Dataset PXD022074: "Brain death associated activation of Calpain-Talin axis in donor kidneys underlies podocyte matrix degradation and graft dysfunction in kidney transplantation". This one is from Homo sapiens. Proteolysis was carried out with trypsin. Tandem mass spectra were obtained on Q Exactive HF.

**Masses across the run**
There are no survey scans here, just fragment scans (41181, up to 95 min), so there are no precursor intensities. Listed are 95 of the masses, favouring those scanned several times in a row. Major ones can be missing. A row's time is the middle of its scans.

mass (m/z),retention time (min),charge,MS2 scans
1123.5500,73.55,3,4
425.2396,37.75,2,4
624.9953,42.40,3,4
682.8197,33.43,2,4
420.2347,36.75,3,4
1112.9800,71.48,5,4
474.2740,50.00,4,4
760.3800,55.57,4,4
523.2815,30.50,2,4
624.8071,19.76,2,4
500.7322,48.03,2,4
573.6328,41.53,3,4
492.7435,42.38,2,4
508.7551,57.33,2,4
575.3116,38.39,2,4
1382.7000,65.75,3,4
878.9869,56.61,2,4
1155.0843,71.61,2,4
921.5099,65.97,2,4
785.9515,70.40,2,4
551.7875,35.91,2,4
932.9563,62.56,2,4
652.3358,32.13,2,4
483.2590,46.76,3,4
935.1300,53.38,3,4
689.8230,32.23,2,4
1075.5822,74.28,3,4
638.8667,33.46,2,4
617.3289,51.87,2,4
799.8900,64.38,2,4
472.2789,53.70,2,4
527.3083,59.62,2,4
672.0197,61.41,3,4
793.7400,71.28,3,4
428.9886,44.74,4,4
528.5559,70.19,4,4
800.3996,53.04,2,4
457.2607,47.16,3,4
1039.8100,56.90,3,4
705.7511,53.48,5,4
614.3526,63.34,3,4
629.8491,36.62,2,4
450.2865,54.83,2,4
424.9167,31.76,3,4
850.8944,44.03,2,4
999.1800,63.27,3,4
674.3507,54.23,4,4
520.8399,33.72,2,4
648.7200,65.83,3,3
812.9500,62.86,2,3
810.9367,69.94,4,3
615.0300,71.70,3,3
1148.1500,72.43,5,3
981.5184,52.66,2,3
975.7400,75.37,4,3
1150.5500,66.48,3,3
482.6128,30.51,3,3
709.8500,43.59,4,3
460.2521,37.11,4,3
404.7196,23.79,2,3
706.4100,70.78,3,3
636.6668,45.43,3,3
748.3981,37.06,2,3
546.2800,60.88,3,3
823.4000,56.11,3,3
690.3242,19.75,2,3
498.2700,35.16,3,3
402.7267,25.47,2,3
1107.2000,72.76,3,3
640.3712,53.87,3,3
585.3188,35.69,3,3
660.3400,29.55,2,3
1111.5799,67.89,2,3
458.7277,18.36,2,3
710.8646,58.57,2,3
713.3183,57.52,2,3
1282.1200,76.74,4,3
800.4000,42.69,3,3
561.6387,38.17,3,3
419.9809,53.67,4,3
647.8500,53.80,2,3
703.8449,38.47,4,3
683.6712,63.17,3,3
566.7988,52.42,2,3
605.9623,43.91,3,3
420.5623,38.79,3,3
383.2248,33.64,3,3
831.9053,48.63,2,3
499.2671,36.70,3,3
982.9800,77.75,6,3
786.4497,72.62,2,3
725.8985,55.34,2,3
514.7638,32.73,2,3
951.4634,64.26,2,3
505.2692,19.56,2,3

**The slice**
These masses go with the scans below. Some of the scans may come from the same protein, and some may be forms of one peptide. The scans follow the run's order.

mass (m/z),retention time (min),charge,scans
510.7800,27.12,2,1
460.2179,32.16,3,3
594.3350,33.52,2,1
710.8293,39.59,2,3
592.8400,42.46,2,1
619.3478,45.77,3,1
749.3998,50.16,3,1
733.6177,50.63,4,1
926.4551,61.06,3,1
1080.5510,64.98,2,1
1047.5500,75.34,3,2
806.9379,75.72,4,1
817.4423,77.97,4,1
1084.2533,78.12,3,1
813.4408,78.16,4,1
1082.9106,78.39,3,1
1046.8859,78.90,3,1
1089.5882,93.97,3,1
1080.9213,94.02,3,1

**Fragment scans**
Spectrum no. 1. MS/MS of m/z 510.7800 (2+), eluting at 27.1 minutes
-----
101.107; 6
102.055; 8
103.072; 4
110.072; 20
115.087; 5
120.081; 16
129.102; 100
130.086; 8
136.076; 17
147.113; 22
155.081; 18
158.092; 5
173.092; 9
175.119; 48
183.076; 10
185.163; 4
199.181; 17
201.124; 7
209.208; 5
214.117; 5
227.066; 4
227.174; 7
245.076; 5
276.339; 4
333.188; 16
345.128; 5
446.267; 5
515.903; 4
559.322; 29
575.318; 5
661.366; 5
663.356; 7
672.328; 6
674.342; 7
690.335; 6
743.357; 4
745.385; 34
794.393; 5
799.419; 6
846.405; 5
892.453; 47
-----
Peptide: KFADGEVVR [95%]
From: Delta(14)-sterol reductase LBR (LBR, Q14739)
Peak assignments:
m/z 175.119: y1
m/z 559.322: y5
m/z 674.342: y6
m/z 745.385: y7
m/z 892.453: y8
m/z 158.092: y1-NH3
m/z 101.107: a1
m/z 102.055: E immonium
m/z 120.081: F immonium

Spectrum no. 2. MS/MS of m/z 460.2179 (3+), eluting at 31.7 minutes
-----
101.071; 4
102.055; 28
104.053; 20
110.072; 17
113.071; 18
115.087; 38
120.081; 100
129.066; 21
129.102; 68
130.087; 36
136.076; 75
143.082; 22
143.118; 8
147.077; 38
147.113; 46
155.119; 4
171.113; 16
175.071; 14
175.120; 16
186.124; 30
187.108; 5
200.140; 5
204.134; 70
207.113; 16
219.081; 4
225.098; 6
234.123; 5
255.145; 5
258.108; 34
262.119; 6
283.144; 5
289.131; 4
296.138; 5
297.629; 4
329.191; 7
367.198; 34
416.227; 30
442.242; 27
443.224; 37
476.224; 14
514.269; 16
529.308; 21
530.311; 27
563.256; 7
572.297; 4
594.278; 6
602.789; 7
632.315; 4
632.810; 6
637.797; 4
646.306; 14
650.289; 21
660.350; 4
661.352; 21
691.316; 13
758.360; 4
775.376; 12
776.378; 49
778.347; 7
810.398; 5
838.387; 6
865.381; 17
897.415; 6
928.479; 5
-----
Peptide: SSFRGDTNFYGK [99%]
From: Methylmalonate-semialdehyde/malonate-semialdehyde dehydrogenase [acylating], mitochondrial (ALDH6A1, Q02252)
Peak assignments:
m/z 147.113: y1
m/z 204.134: y2
m/z 367.198: y3
m/z 514.269: y4
m/z 602.789: y10^2
m/z 646.306: y11^2
m/z 175.071: b2
m/z 650.289: b6
m/z 865.381: b8
m/z 129.102: y1-H2O
m/z 130.087: y1-NH3
m/z 186.124: y2-H2O
m/z 187.108: y2-NH3
m/z 594.278: y10-NH3^2
m/z 637.797: y11-NH3^2
m/z 147.077: a2
m/z 234.123: int(NF-CO)
m/z 262.119: int(NF)
m/z 476.224: int(FRGD)
m/z 120.081: F immonium
m/z 136.076: Y immonium

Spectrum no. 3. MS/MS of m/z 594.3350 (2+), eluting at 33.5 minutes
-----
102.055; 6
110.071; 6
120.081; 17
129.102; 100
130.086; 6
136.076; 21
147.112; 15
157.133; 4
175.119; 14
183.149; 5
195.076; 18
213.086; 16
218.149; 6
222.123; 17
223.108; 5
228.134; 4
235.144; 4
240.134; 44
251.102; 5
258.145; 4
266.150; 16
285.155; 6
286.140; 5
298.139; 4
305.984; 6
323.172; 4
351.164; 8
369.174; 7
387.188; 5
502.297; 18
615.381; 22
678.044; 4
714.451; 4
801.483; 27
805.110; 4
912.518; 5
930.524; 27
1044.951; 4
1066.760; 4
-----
Peptide: EKESVLGNLAK [99%]
From: Alanine aminotransferase 2 (GPT2, Q8TD30)
Peak assignments:
m/z 147.112: y1
m/z 218.149: y2
m/z 502.297: y5
m/z 615.381: y6
m/z 714.451: y7
m/z 801.483: y8
m/z 930.524: y9
m/z 258.145: b2
m/z 387.188: b3
m/z 129.102: y1-H2O
m/z 130.086: y1-NH3
m/z 912.518: y9-H2O
m/z 240.134: b2-H2O
m/z 369.174: b3-H2O
m/z 102.055: a1
m/z 285.155: int(LGN)

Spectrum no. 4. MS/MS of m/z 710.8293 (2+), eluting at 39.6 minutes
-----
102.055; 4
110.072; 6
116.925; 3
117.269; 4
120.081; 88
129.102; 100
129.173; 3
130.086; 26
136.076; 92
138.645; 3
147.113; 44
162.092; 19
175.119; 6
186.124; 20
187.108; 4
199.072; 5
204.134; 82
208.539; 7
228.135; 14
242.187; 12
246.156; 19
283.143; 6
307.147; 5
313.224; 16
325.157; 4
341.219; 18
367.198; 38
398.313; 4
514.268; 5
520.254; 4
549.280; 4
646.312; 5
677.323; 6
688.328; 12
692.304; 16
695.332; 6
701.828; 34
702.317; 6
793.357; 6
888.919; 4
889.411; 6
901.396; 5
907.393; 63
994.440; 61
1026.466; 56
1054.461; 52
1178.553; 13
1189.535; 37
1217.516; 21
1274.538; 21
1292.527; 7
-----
Relative to scan 2, this peptide measures about 42.01 Da heavier. The peaks in common include that scan's y1, y2, y3, y4 and y11^2. Shifted by that mass: that scan's b6 to 692.304, b8 to 907.393.
Peptide: [+42.0106]-SSFRGDTNFYGK [90%]
From: Methylmalonate-semialdehyde/malonate-semialdehyde dehydrogenase [acylating], mitochondrial (ALDH6A1, Q02252)
Peak assignments:
m/z 147.113: y1
m/z 204.134: y2
m/z 367.198: y3
m/z 514.268: y4
m/z 901.396: y8
m/z 646.312: y11^2
m/z 520.254: b4
m/z 692.304: b6
m/z 793.357: b7
m/z 907.393: b8
m/z 1054.461: b9
m/z 1217.516: b10
m/z 1274.538: b11
m/z 129.102: y1-H2O
m/z 130.086: y1-NH3
m/z 186.124: y2-H2O
m/z 187.108: y2-NH3
m/z 199.072: b2-H2O
m/z 102.055: a1
m/z 1026.466: a9
m/z 1189.535: a10
m/z 701.828: prec-H2O^2
m/z 702.317: prec-NH3^2
m/z 120.081: F immonium
m/z 136.076: Y immonium

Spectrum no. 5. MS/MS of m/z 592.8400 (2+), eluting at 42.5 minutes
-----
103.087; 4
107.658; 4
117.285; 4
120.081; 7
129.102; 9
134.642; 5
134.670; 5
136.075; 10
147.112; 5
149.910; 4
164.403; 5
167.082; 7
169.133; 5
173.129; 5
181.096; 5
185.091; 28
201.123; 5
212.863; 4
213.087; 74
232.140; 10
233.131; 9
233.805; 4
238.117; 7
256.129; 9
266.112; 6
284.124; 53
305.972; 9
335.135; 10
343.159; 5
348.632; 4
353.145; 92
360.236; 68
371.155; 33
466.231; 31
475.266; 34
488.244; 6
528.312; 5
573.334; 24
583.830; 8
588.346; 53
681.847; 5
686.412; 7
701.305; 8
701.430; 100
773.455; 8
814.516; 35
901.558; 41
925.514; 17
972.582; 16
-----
Peptide: [+26.0157]-EGASILLDGRK [70%]
From: Methylmalonate-semialdehyde/malonate-semialdehyde dehydrogenase [acylating], mitochondrial (ALDH6A1, Q02252), if the peptide is right
Peak assignments:
m/z 147.112: y1
m/z 360.236: y3
m/z 475.266: y4
m/z 588.346: y5
m/z 701.430: y6
m/z 814.516: y7
m/z 972.582: y9
m/z 213.087: b2
m/z 284.124: b3
m/z 371.155: b4
m/z 129.102: y1-H2O
m/z 266.112: b3-H2O
m/z 353.145: b4-H2O
m/z 466.231: b5-H2O
m/z 185.091: a2
m/z 256.129: a3
m/z 343.159: a4
m/z 583.830: prec-H2O^2
m/z 173.129: int(SI-CO)
m/z 201.123: int(SI)

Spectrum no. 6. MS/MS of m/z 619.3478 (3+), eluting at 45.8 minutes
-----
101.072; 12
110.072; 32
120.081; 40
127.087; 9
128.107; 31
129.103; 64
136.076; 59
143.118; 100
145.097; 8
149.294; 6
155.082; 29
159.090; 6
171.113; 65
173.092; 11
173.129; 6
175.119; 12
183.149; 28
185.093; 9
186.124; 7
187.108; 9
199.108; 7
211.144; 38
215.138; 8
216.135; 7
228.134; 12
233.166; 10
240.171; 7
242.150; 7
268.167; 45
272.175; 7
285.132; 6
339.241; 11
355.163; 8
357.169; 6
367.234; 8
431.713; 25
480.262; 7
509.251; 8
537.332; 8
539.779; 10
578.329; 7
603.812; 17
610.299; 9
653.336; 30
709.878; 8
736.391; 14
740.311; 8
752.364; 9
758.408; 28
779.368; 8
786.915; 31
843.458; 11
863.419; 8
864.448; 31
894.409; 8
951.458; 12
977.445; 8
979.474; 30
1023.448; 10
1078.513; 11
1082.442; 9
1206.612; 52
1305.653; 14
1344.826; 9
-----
Peptide: no confident match

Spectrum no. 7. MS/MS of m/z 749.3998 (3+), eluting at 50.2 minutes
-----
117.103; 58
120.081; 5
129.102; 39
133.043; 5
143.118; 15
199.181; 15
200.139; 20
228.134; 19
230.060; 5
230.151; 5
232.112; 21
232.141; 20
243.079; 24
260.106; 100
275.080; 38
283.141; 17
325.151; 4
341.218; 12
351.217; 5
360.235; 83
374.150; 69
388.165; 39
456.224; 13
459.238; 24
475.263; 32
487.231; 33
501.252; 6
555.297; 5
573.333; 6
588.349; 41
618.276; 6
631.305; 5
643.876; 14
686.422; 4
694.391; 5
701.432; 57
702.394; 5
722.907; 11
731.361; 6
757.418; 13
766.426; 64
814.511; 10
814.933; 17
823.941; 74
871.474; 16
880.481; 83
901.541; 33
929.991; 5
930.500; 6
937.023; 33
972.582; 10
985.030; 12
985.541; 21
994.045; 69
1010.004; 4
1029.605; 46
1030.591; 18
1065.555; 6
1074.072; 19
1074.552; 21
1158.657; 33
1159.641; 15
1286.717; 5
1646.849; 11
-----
Peptide: VC[+57.0215]NLIDSGTKEGASILLDGRK [99%]
From: Methylmalonate-semialdehyde/malonate-semialdehyde dehydrogenase [acylating], mitochondrial (ALDH6A1, Q02252)
Peak assignments:
m/z 360.235: y3
m/z 475.263: y4
m/z 588.349: y5
m/z 701.432: y6
m/z 351.217: y6^2
m/z 814.511: y7
m/z 901.541: y8
m/z 972.582: y9
m/z 1029.605: y10
m/z 1158.657: y11
m/z 643.876: y12^2
m/z 694.391: y13^2
m/z 722.907: y14^2
m/z 766.426: y15^2
m/z 823.941: y16^2
m/z 880.481: y17^2
m/z 937.023: y18^2
m/z 994.045: y19^2
m/z 1074.072: y20^2
m/z 260.106: b2
m/z 374.150: b3
m/z 487.231: b4
m/z 129.102: y1-H2O
m/z 757.418: y15-H2O^2
m/z 814.933: y16-H2O^2
m/z 871.474: y17-H2O^2
m/z 985.030: y19-H2O^2
m/z 985.541: y19-NH3^2
m/z 1065.555: y20-NH3^2
m/z 232.112: a2
m/z 459.238: a4
m/z 200.139: int(NL-CO)
m/z 228.134: int(NL)
m/z 230.151: int(TK)
m/z 275.080: int(C[+57.0215]N)
m/z 341.218: int(NLI)
m/z 388.165: int(C[+57.0215]NL)
m/z 501.252: int(C[+57.0215]NLI)
m/z 133.043: C(cam) immonium

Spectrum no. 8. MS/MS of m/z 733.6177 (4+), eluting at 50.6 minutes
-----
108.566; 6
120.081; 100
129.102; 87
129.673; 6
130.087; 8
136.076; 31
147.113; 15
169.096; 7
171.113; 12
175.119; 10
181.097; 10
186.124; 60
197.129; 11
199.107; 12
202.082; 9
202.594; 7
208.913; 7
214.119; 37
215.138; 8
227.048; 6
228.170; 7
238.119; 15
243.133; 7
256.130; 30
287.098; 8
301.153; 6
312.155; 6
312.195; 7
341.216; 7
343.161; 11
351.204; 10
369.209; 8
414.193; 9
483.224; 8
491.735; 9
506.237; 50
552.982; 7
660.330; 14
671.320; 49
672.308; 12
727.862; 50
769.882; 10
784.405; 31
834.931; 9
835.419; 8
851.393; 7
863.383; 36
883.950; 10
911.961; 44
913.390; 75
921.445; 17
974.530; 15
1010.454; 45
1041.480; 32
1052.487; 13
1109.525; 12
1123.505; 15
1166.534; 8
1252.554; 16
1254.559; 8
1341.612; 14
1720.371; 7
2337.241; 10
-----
Peptide: VKGYEN[+0.9840]GNFVGPTIISNVKPNMTC[+57.0215]YK [65%]; or VKGYENGN[+0.9840]FVGPTIISNVKPNMTC[+57.0215]YK [20%]
From: Methylmalonate-semialdehyde/malonate-semialdehyde dehydrogenase [acylating], mitochondrial (ALDH6A1, Q02252)
Peak assignments for the leading candidate:
m/z 147.113: y1
m/z 913.390: y7
m/z 1041.480: y8
m/z 1341.612: y11
m/z 671.320: y11^2
m/z 727.862: y12^2
m/z 784.405: y13^2
m/z 834.931: y14^2
m/z 911.961: y16^2
m/z 228.170: b2
m/z 863.383: b8
m/z 1010.454: b9
m/z 1109.525: b10
m/z 1166.534: b11
m/z 129.102: y1-H2O
m/z 130.087: y1-NH3
m/z 1123.505: y9-NH3
m/z 171.113: int(PT-CO)
m/z 181.097: int(PT-H2O)
m/z 186.124: int(KG)
m/z 197.129: int(TI-H2O)
m/z 199.107: int(PT)
m/z 202.082: int(SN)
m/z 214.119: int(NV)
m/z 215.138: int(TI)
m/z 238.119: int(GPT-H2O)
m/z 256.130: int(GPT)
m/z 287.098: int(N[+0.9840]GN)
m/z 301.153: int(SNV)
m/z 120.081: F immonium
m/z 136.076: Y immonium

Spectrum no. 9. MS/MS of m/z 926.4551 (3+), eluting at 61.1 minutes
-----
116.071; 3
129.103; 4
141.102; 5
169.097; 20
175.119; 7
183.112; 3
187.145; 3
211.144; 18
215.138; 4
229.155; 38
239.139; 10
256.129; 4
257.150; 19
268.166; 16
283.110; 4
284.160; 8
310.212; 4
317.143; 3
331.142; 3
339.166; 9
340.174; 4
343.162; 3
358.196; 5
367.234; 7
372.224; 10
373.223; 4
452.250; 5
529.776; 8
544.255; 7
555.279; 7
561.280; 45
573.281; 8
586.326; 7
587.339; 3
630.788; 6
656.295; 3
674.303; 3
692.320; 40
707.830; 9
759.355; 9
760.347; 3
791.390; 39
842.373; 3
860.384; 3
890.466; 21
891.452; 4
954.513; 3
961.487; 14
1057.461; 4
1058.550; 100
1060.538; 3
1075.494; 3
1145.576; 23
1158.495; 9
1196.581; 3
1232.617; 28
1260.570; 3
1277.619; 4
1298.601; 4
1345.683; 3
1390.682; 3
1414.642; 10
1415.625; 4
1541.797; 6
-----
Peptide: [+42.0106]-TITSQWKEEDATLSSPAVVMPTMGR [90%]
From: Methylmalonate-semialdehyde/malonate-semialdehyde dehydrogenase [acylating], mitochondrial (ALDH6A1, Q02252)
Peak assignments:
m/z 175.119: y1
m/z 561.280: y5
m/z 692.320: y6
m/z 791.390: y7
m/z 890.466: y8
m/z 961.487: y9
m/z 1058.550: y10
m/z 529.776: y10^2
m/z 1145.576: y11
m/z 1232.617: y12
m/z 1345.683: y13
m/z 257.150: b2
m/z 358.196: b3
m/z 573.281: b5
m/z 759.355: b6
m/z 1260.570: b10
m/z 630.788: b10^2
m/z 544.255: y5-NH3
m/z 674.303: y6-H2O
m/z 239.139: b2-H2O
m/z 555.279: b5-H2O
m/z 1414.642: b12-H2O
m/z 1415.625: b12-NH3
m/z 707.830: b12-H2O^2
m/z 116.071: a1
m/z 229.155: a2
m/z 141.102: int(PA-CO)
m/z 169.097: int(PA)
m/z 187.145: int(IT-CO)
m/z 215.138: int(IT)
m/z 256.129: int(SPA)
m/z 268.166: int(PAV)
m/z 317.143: int(TSQ)
m/z 343.162: int(SSPA)
m/z 367.234: int(PAVV)

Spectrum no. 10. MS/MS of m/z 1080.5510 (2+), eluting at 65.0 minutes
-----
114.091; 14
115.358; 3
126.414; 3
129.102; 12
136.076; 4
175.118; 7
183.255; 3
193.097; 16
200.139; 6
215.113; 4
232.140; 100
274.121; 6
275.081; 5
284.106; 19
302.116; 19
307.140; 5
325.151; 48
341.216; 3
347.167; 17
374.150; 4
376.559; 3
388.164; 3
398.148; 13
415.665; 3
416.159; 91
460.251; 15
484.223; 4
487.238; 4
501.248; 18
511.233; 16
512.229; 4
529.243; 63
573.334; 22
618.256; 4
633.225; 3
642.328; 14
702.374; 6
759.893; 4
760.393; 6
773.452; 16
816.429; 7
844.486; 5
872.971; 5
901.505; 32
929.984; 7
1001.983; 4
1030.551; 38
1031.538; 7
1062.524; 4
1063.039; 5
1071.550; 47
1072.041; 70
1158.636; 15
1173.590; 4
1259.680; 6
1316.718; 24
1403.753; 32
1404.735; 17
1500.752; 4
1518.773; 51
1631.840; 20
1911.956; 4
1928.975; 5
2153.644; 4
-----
Peptide: [+42.0106]-VC[+57.0215]NLIDSGTKEGASILLDGR [85%]
From: Methylmalonate-semialdehyde/malonate-semialdehyde dehydrogenase [acylating], mitochondrial (ALDH6A1, Q02252)
Peak assignments:
m/z 175.118: y1
m/z 232.140: y2
m/z 347.167: y3
m/z 460.251: y4
m/z 573.334: y5
m/z 773.452: y7
m/z 844.486: y8
m/z 901.505: y9
m/z 1030.551: y10
m/z 1158.636: y11
m/z 1259.680: y12
m/z 1316.718: y13
m/z 1403.753: y14
m/z 702.374: y14^2
m/z 1518.773: y15
m/z 759.893: y15^2
m/z 1631.840: y16
m/z 816.429: y16^2
m/z 872.971: y17^2
m/z 929.984: y18^2
m/z 302.116: b2
m/z 416.159: b3
m/z 529.243: b4
m/z 642.328: b5
m/z 1928.975: b18
m/z 215.113: y2-NH3
m/z 1500.752: y15-H2O
m/z 284.106: b2-H2O
m/z 398.148: b3-H2O
m/z 511.233: b4-H2O
m/z 1911.956: b18-NH3
m/z 114.091: a1
m/z 274.121: a2
m/z 388.164: a3
m/z 501.248: a4
m/z 1071.550: prec-H2O^2
m/z 1072.041: prec-NH3^2
m/z 275.081: int(C[+57.0215]N)
m/z 341.216: int(NLI)
m/z 760.393: y15^2 iso1

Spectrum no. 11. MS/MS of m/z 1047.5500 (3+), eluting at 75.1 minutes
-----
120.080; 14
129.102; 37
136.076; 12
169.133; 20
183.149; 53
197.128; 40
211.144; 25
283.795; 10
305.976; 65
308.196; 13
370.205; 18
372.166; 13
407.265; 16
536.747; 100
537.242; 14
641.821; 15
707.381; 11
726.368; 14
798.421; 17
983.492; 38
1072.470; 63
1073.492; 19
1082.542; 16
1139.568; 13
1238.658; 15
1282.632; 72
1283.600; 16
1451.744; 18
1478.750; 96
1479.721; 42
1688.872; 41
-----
Peptide: YAHLVDVGQVGVNVPIPVPLPM[+15.9949]FS[+27.9949]FTGSR [15%]; or YAHLVDVGQVGVNVPIPVPLPM[+15.9949]FSFTGS[+27.9949]R [15%]
From: Methylmalonate-semialdehyde/malonate-semialdehyde dehydrogenase [acylating], mitochondrial (ALDH6A1, Q02252), if the peptide is right
Peak assignments for the leading candidate:
m/z 1073.492: y9
m/z 537.242: y9^2
m/z 1283.600: y11
m/z 1479.721: y13
m/z 372.166: b3
m/z 798.421: b7
m/z 983.492: b9
m/z 1082.542: b10
m/z 1139.568: b11
m/z 1238.658: b12
m/z 1451.744: b14
m/z 308.196: int(PIP)
m/z 370.205: int(VGVN)
m/z 407.265: int(VPIP)
m/z 120.080: F immonium
m/z 136.076: Y immonium

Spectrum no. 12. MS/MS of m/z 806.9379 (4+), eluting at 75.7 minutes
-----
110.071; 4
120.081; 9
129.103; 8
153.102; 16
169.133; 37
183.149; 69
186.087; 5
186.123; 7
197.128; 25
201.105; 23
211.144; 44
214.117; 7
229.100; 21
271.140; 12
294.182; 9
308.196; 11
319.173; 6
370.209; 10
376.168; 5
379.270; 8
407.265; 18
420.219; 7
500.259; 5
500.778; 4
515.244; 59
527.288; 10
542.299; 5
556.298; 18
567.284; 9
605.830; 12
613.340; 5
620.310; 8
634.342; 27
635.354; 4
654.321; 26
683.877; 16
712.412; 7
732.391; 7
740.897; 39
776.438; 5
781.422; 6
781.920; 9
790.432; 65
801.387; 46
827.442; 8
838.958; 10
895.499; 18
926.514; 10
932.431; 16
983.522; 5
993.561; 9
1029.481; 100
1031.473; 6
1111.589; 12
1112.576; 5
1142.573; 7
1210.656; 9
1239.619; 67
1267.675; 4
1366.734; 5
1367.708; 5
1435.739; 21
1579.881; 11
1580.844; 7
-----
Peptide: KYAHLVDVGQVGVNVPIPVPLPMFSFTGSR [99%]
From: Methylmalonate-semialdehyde/malonate-semialdehyde dehydrogenase [acylating], mitochondrial (ALDH6A1, Q02252)
Peak assignments:
m/z 319.173: y3
m/z 420.219: y4
m/z 567.284: y5
m/z 654.321: y6
m/z 801.387: y7
m/z 932.431: y8
m/z 1029.481: y9
m/z 515.244: y9^2
m/z 1142.573: y10
m/z 1239.619: y11
m/z 620.310: y11^2
m/z 1435.739: y13
m/z 500.259: b4
m/z 613.340: b5
m/z 712.412: b6
m/z 827.442: b7
m/z 926.514: b8
m/z 983.522: b9
m/z 1111.589: b10
m/z 556.298: b10^2
m/z 1210.656: b11
m/z 605.830: b11^2
m/z 1267.675: b12
m/z 634.342: b12^2
m/z 1366.734: b13
m/z 683.877: b13^2
m/z 740.897: b14^2
m/z 790.432: b15^2
m/z 527.288: b15^3
m/z 838.958: b16^2
m/z 895.499: b17^2
m/z 993.561: b19^2
m/z 732.391: b14-NH3^2
m/z 781.422: b15-H2O^2
m/z 781.920: b15-NH3^2
m/z 169.133: int(VP-CO)
m/z 183.149: int(PI-CO)
m/z 186.087: int(GQ)
m/z 186.123: int(VN-CO)
m/z 197.128: int(VP)
m/z 201.105: int(PM-CO)
m/z 211.144: int(PI)
m/z 214.117: int(VN)
m/z 229.100: int(PM)
m/z 271.140: int(GVN)
m/z 294.182: int(PVP)
m/z 308.196: int(PIP)
m/z 370.209: int(VGVN)
m/z 376.168: int(PMF)
m/z 407.265: int(VPIP)
m/z 635.354: int(PVPLPM)
m/z 110.071: H immonium
m/z 120.081: F immonium

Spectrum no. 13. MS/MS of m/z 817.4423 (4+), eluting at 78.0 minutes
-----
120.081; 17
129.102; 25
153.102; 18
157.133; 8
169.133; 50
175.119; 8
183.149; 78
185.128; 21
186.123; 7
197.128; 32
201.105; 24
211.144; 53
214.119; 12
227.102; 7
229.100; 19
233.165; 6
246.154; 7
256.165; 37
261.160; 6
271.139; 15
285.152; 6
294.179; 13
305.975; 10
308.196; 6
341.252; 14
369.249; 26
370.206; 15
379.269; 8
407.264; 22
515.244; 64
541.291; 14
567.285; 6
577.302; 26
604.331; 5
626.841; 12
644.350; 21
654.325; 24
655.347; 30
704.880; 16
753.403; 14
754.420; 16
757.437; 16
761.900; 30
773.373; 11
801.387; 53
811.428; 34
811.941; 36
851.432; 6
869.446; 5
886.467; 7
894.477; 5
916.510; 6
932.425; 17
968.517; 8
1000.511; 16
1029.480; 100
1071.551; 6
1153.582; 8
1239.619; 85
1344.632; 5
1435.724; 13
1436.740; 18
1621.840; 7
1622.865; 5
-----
Peptide: [+42.0106]-KYAHLVDVGQVGVNVPIPVPLPMFSFTGSR [35%]
From: Methylmalonate-semialdehyde/malonate-semialdehyde dehydrogenase [acylating], mitochondrial (ALDH6A1, Q02252), if the peptide is right
Peak assignments:
m/z 175.119: y1
m/z 567.285: y5
m/z 654.325: y6
m/z 801.387: y7
m/z 932.425: y8
m/z 1029.480: y9
m/z 515.244: y9^2
m/z 1239.619: y11
m/z 1435.724: y13
m/z 655.347: b5
m/z 754.420: b6
m/z 869.446: b7
m/z 968.517: b8
m/z 1153.582: b10
m/z 577.302: b10^2
m/z 626.841: b11^2
m/z 704.880: b13^2
m/z 761.900: b14^2
m/z 1621.840: b15
m/z 811.428: b15^2
m/z 541.291: b15^3
m/z 916.510: b17^2
m/z 851.432: b7-H2O
m/z 169.133: int(VP-CO)
m/z 183.149: int(PI-CO)
m/z 186.123: int(VN-CO)
m/z 197.128: int(VP)
m/z 201.105: int(PM-CO)
m/z 211.144: int(PI)
m/z 214.119: int(VN)
m/z 229.100: int(PM)
m/z 256.165: int(VGV)
m/z 271.139: int(GVN)
m/z 285.152: int(VGQ)
m/z 294.179: int(PVP)
m/z 308.196: int(PIP)
m/z 370.206: int(VGVN)
m/z 407.264: int(VPIP)
m/z 120.081: F immonium

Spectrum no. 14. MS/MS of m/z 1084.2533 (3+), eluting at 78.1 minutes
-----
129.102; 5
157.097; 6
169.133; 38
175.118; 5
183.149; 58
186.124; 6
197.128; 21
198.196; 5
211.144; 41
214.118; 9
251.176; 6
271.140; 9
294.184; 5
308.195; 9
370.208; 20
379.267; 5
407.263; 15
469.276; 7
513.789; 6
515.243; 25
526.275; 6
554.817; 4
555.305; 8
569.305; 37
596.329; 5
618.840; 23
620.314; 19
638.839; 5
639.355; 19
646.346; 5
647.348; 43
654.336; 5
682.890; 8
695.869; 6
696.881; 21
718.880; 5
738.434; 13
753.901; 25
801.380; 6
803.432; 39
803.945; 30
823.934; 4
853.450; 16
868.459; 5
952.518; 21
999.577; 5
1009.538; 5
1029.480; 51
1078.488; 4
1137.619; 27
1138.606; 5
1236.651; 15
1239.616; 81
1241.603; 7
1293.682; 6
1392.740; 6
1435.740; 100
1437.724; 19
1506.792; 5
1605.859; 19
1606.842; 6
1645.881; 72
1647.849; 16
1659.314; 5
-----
Peptide: [+26.0157]-KYAHLVDVGQVGVNVPIPVPLPMFSFTGSR [40%]
From: Methylmalonate-semialdehyde/malonate-semialdehyde dehydrogenase [acylating], mitochondrial (ALDH6A1, Q02252), if the peptide is right
Peak assignments:
m/z 175.118: y1
m/z 801.380: y7
m/z 1029.480: y9
m/z 515.243: y9^2
m/z 1239.616: y11
m/z 620.314: y11^2
m/z 1435.740: y13
m/z 1645.881: y15
m/z 526.275: b4
m/z 639.355: b5
m/z 738.434: b6
m/z 853.450: b7
m/z 952.518: b8
m/z 1009.538: b9
m/z 1137.619: b10
m/z 569.305: b10^2
m/z 1236.651: b11
m/z 618.840: b11^2
m/z 1293.682: b12
m/z 647.348: b12^2
m/z 1392.740: b13
m/z 696.881: b13^2
m/z 1506.792: b14
m/z 753.901: b14^2
m/z 1605.859: b15
m/z 803.432: b15^2
m/z 638.839: b12-NH3^2
m/z 129.102: int(VG-CO)
m/z 157.097: int(VG)
m/z 169.133: int(VP-CO)
m/z 183.149: int(PI-CO)
m/z 186.124: int(VN-CO)
m/z 197.128: int(VP)
m/z 211.144: int(PI)
m/z 214.118: int(VN)
m/z 271.140: int(GVN)
m/z 308.195: int(PIP)
m/z 370.208: int(VGVN)
m/z 407.263: int(VPIP)

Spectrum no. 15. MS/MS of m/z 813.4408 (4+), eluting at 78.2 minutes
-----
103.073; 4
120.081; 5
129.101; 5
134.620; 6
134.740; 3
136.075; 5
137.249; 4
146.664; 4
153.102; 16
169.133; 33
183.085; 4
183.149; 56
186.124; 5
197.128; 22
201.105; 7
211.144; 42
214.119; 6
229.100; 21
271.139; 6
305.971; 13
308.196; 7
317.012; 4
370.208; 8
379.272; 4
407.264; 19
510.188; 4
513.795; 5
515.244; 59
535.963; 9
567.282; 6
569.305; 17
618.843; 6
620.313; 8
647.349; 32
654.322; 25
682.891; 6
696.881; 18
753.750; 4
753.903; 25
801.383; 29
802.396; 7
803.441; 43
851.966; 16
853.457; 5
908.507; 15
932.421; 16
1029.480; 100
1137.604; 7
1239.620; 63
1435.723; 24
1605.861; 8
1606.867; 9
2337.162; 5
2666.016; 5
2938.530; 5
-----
Peptide: no peptide assigned

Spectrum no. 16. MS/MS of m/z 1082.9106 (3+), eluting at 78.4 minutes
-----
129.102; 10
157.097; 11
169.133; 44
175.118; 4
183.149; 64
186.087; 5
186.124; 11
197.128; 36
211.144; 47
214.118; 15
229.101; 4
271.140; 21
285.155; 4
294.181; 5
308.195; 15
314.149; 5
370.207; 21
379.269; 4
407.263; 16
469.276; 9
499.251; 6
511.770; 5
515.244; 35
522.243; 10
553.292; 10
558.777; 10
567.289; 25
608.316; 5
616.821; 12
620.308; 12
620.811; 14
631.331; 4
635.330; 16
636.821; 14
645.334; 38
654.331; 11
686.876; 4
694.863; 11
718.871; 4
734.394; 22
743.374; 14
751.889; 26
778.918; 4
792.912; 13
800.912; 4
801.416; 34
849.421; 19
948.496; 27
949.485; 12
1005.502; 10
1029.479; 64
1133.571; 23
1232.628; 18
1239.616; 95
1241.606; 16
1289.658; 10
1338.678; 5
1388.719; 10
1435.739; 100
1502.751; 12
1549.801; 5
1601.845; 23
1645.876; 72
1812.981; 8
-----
Peptide: not identified

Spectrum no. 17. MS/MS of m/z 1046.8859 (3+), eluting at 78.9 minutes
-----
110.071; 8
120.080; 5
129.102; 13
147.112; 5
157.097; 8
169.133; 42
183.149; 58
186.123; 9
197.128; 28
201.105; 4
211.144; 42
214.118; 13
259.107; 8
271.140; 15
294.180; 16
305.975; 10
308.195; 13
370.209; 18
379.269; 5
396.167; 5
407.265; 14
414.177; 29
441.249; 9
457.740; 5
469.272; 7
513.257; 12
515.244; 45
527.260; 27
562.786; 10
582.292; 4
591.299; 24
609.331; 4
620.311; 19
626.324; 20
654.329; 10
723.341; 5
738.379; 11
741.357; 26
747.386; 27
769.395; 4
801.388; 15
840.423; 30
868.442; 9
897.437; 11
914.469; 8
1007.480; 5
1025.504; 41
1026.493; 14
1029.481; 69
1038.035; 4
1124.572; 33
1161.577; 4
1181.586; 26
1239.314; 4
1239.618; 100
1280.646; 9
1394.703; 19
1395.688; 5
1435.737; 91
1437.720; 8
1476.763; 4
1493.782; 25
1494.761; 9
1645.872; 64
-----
Compared with scan 12, the neutral mass is about 86.09 Da lighter. Shared peaks include scan 12's y7, y9, y9^2, y11, y11^2 and y13. Moved by the same mass: that scan's b4 to 414.177 (b3 here), b5 to 527.260 (b4 here), b6 to 626.324 (b5 here), b7 to 741.357 (b6 here), b8 to 840.423 (b7 here).
Peptide: [+42.0106]-YAHLVDVGQVGVNVPIPVPLPMFSFTGSR [75%]
From: Methylmalonate-semialdehyde/malonate-semialdehyde dehydrogenase [acylating], mitochondrial (ALDH6A1, Q02252), if the peptide is right
Peak assignments:
m/z 801.388: y7
m/z 1029.481: y9
m/z 515.244: y9^2
m/z 1239.618: y11
m/z 620.311: y11^2
m/z 1435.737: y13
m/z 1645.872: y15
m/z 414.177: b3
m/z 527.260: b4
m/z 626.324: b5
m/z 741.357: b6
m/z 840.423: b7
m/z 897.437: b8
m/z 1025.504: b9
m/z 513.257: b9^2
m/z 1124.572: b10
m/z 562.786: b10^2
m/z 1181.586: b11
m/z 591.299: b11^2
m/z 1394.703: b13
m/z 1493.782: b14
m/z 747.386: b14^2
m/z 259.107: b2-H2O
m/z 396.167: b3-H2O
m/z 723.341: b6-H2O
m/z 582.292: b11-H2O^2
m/z 738.379: b14-H2O^2
m/z 129.102: int(VG-CO)
m/z 157.097: int(VG)
m/z 169.133: int(VP-CO)
m/z 183.149: int(PI-CO)
m/z 186.123: int(VN-CO)
m/z 197.128: int(VP)
m/z 211.144: int(PI)
m/z 214.118: int(VN)
m/z 271.140: int(GVN)
m/z 294.180: int(PVP)
m/z 308.195: int(PIP)
m/z 370.209: int(VGVN)
m/z 407.265: int(VPIP)
m/z 110.071: H immonium
m/z 120.080: F immonium

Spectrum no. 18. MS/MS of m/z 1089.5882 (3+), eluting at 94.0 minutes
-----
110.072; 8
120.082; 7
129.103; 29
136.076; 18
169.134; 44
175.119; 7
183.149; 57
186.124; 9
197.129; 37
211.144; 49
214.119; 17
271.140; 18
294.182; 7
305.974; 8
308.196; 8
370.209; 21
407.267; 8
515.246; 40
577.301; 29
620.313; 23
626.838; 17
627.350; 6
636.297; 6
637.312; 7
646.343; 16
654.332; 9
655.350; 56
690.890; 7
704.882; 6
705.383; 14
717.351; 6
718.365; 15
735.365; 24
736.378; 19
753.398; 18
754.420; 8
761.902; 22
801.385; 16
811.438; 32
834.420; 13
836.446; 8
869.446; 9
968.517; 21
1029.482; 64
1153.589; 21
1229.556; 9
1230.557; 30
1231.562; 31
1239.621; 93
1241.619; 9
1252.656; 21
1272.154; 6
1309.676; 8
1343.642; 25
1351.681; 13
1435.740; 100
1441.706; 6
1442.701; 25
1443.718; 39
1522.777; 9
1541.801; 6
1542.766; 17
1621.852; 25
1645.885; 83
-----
Peptide: no reliable match

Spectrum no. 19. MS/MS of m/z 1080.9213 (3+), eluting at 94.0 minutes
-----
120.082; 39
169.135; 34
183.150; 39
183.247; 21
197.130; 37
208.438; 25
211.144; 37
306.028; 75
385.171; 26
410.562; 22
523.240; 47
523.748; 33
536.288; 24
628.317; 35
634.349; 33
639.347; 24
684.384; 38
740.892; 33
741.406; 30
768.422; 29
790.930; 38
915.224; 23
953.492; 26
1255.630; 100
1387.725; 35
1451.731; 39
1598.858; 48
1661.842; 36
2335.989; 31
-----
Peptide: KYAHLVDVGQVGVNVPIPVPLPM[+15.9949]FSFTGSR [40%]
From: Methylmalonate-semialdehyde/malonate-semialdehyde dehydrogenase [acylating], mitochondrial (ALDH6A1, Q02252), if the peptide is right
Peak assignments:
m/z 523.240: y9^2
m/z 1255.630: y11
m/z 628.317: y11^2
m/z 1451.731: y13
m/z 1661.842: y15
m/z 634.349: b12^2
m/z 740.892: b14^2
m/z 1387.725: y13-CH4SO
m/z 120.082: F immonium

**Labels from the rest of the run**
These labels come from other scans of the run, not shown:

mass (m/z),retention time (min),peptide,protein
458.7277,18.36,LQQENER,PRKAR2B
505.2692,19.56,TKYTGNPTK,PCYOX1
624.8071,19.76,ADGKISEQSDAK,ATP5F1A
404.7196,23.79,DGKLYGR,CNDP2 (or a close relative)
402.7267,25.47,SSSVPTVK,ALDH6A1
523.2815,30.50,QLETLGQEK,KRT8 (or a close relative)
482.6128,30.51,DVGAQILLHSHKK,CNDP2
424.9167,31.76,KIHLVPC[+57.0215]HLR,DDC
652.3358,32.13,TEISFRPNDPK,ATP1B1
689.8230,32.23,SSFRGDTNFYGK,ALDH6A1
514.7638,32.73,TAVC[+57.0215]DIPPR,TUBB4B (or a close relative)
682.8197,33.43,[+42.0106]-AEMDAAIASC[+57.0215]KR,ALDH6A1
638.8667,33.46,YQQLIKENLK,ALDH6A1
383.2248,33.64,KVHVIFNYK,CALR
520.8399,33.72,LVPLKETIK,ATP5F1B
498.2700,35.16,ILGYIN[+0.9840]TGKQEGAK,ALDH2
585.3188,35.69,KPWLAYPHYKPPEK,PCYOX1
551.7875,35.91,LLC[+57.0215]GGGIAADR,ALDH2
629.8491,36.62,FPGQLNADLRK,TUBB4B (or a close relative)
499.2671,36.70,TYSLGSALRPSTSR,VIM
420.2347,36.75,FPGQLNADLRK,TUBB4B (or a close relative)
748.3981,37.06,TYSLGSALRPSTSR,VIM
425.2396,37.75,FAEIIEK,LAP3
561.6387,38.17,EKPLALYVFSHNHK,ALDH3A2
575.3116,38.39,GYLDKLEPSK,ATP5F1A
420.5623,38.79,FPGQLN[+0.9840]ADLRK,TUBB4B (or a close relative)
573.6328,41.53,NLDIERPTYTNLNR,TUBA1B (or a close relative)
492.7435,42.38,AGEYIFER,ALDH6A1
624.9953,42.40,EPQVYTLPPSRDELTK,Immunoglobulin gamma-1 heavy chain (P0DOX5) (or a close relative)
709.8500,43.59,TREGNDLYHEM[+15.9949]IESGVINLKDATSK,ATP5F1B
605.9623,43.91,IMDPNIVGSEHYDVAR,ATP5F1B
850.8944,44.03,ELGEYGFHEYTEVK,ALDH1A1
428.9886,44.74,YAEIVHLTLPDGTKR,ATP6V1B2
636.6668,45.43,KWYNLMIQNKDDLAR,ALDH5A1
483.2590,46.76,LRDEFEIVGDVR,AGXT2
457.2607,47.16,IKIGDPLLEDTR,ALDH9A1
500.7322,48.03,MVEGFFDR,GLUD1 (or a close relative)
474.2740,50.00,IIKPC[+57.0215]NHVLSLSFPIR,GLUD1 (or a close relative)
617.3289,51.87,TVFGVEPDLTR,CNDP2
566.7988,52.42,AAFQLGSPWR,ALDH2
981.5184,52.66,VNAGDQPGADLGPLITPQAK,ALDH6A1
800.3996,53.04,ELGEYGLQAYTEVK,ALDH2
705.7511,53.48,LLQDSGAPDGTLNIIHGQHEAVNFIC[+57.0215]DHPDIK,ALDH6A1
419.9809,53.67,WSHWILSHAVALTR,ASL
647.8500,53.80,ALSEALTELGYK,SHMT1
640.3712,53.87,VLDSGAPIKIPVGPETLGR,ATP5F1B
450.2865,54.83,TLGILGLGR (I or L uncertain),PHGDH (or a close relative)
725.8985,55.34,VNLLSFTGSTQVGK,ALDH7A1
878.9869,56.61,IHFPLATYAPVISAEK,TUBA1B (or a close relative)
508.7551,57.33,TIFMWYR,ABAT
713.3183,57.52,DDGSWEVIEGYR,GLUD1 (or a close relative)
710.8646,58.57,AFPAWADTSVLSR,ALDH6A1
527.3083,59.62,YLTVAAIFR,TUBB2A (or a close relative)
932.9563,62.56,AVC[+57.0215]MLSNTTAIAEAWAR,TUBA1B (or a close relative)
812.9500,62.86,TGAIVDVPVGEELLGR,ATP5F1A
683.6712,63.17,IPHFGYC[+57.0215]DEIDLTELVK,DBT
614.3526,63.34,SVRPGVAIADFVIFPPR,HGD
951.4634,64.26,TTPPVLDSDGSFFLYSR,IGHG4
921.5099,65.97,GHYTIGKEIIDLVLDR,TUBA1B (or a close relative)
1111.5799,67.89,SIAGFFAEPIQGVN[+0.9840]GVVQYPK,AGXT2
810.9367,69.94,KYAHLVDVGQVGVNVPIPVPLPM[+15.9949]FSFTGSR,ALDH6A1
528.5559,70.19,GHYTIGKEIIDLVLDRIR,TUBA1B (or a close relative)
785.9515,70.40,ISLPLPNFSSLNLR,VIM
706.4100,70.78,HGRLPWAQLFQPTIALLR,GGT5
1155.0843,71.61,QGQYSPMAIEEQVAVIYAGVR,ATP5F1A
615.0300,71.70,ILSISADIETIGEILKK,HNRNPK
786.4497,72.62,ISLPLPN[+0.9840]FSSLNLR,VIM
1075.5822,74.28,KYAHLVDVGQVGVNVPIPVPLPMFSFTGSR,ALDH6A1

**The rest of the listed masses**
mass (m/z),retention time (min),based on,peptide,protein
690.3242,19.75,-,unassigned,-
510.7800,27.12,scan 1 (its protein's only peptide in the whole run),KFADGEVVR,LBR (rests on one peptide)
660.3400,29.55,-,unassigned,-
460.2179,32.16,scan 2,SSFRGDTNFYGK,ALDH6A1
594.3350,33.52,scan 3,EKESVLGNLAK,GPT2
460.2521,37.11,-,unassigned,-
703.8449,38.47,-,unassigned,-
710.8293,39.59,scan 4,[+42.0106]-SSFRGDTNFYGK,ALDH6A1
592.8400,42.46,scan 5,[+26.0157]-EGASILLDGRK (uncertain),"ALDH6A1, if the peptide is right"
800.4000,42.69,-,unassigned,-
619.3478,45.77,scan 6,unassigned,-
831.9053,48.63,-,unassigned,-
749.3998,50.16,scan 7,VC[+57.0215]NLIDSGTKEGASILLDGRK,ALDH6A1
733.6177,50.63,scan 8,VKGYEN[+0.9840]GNFVGPTIISNVKPNMTC[+57.0215]YK (site uncertain),ALDH6A1
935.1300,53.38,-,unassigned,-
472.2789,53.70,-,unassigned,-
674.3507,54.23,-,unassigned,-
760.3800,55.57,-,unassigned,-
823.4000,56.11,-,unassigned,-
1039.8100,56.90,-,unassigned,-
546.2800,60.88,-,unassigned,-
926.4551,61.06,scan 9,[+42.0106]-TITSQWKEEDATLSSPAVVMPTMGR,ALDH6A1
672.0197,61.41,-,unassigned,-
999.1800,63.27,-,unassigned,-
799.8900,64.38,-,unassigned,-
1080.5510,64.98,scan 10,[+42.0106]-VC[+57.0215]NLIDSGTKEGASILLDGR,ALDH6A1
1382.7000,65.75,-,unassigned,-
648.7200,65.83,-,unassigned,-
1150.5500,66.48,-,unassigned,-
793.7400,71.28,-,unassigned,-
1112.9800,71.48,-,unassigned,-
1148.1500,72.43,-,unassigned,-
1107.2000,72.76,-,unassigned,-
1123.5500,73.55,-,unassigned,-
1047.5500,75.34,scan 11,YAHLVDVGQVGVNVPIPVPLPM[+15.9949]FS[+27.9949]FTGSR (only a guess),"ALDH6A1, if the peptide is right"
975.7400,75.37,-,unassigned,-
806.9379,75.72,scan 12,KYAHLVDVGQVGVNVPIPVPLPMFSFTGSR,ALDH6A1
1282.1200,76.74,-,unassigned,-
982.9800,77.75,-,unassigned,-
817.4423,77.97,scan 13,[+42.0106]-KYAHLVDVGQVGVNVPIPVPLPMFSFTGSR (only a guess),"ALDH6A1, if the peptide is right"
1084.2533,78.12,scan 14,[+26.0157]-KYAHLVDVGQVGVNVPIPVPLPMFSFTGSR (only a guess),"ALDH6A1, if the peptide is right"
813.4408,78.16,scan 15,unassigned,-
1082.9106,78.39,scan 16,unassigned,-
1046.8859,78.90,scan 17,[+42.0106]-YAHLVDVGQVGVNVPIPVPLPMFSFTGSR (uncertain),"ALDH6A1, if the peptide is right"
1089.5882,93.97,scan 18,unassigned,-
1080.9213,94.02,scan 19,KYAHLVDVGQVGVNVPIPVPLPM[+15.9949]FSFTGSR (only a guess),"ALDH6A1, if the peptide is right"

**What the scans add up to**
- Scans 2, 4, 7, 8, 9, 10 and 12: 6 peptides of Methylmalonate-semialdehyde/malonate-semialdehyde dehydrogenase [acylating], mitochondrial (ALDH6A1, Q02252). These scans cover residues 367-387, 390-415, 459-500 and 511-535 of its 535 residues. Scans 5, 11, 13, 14, 17 and 19 may belong here too.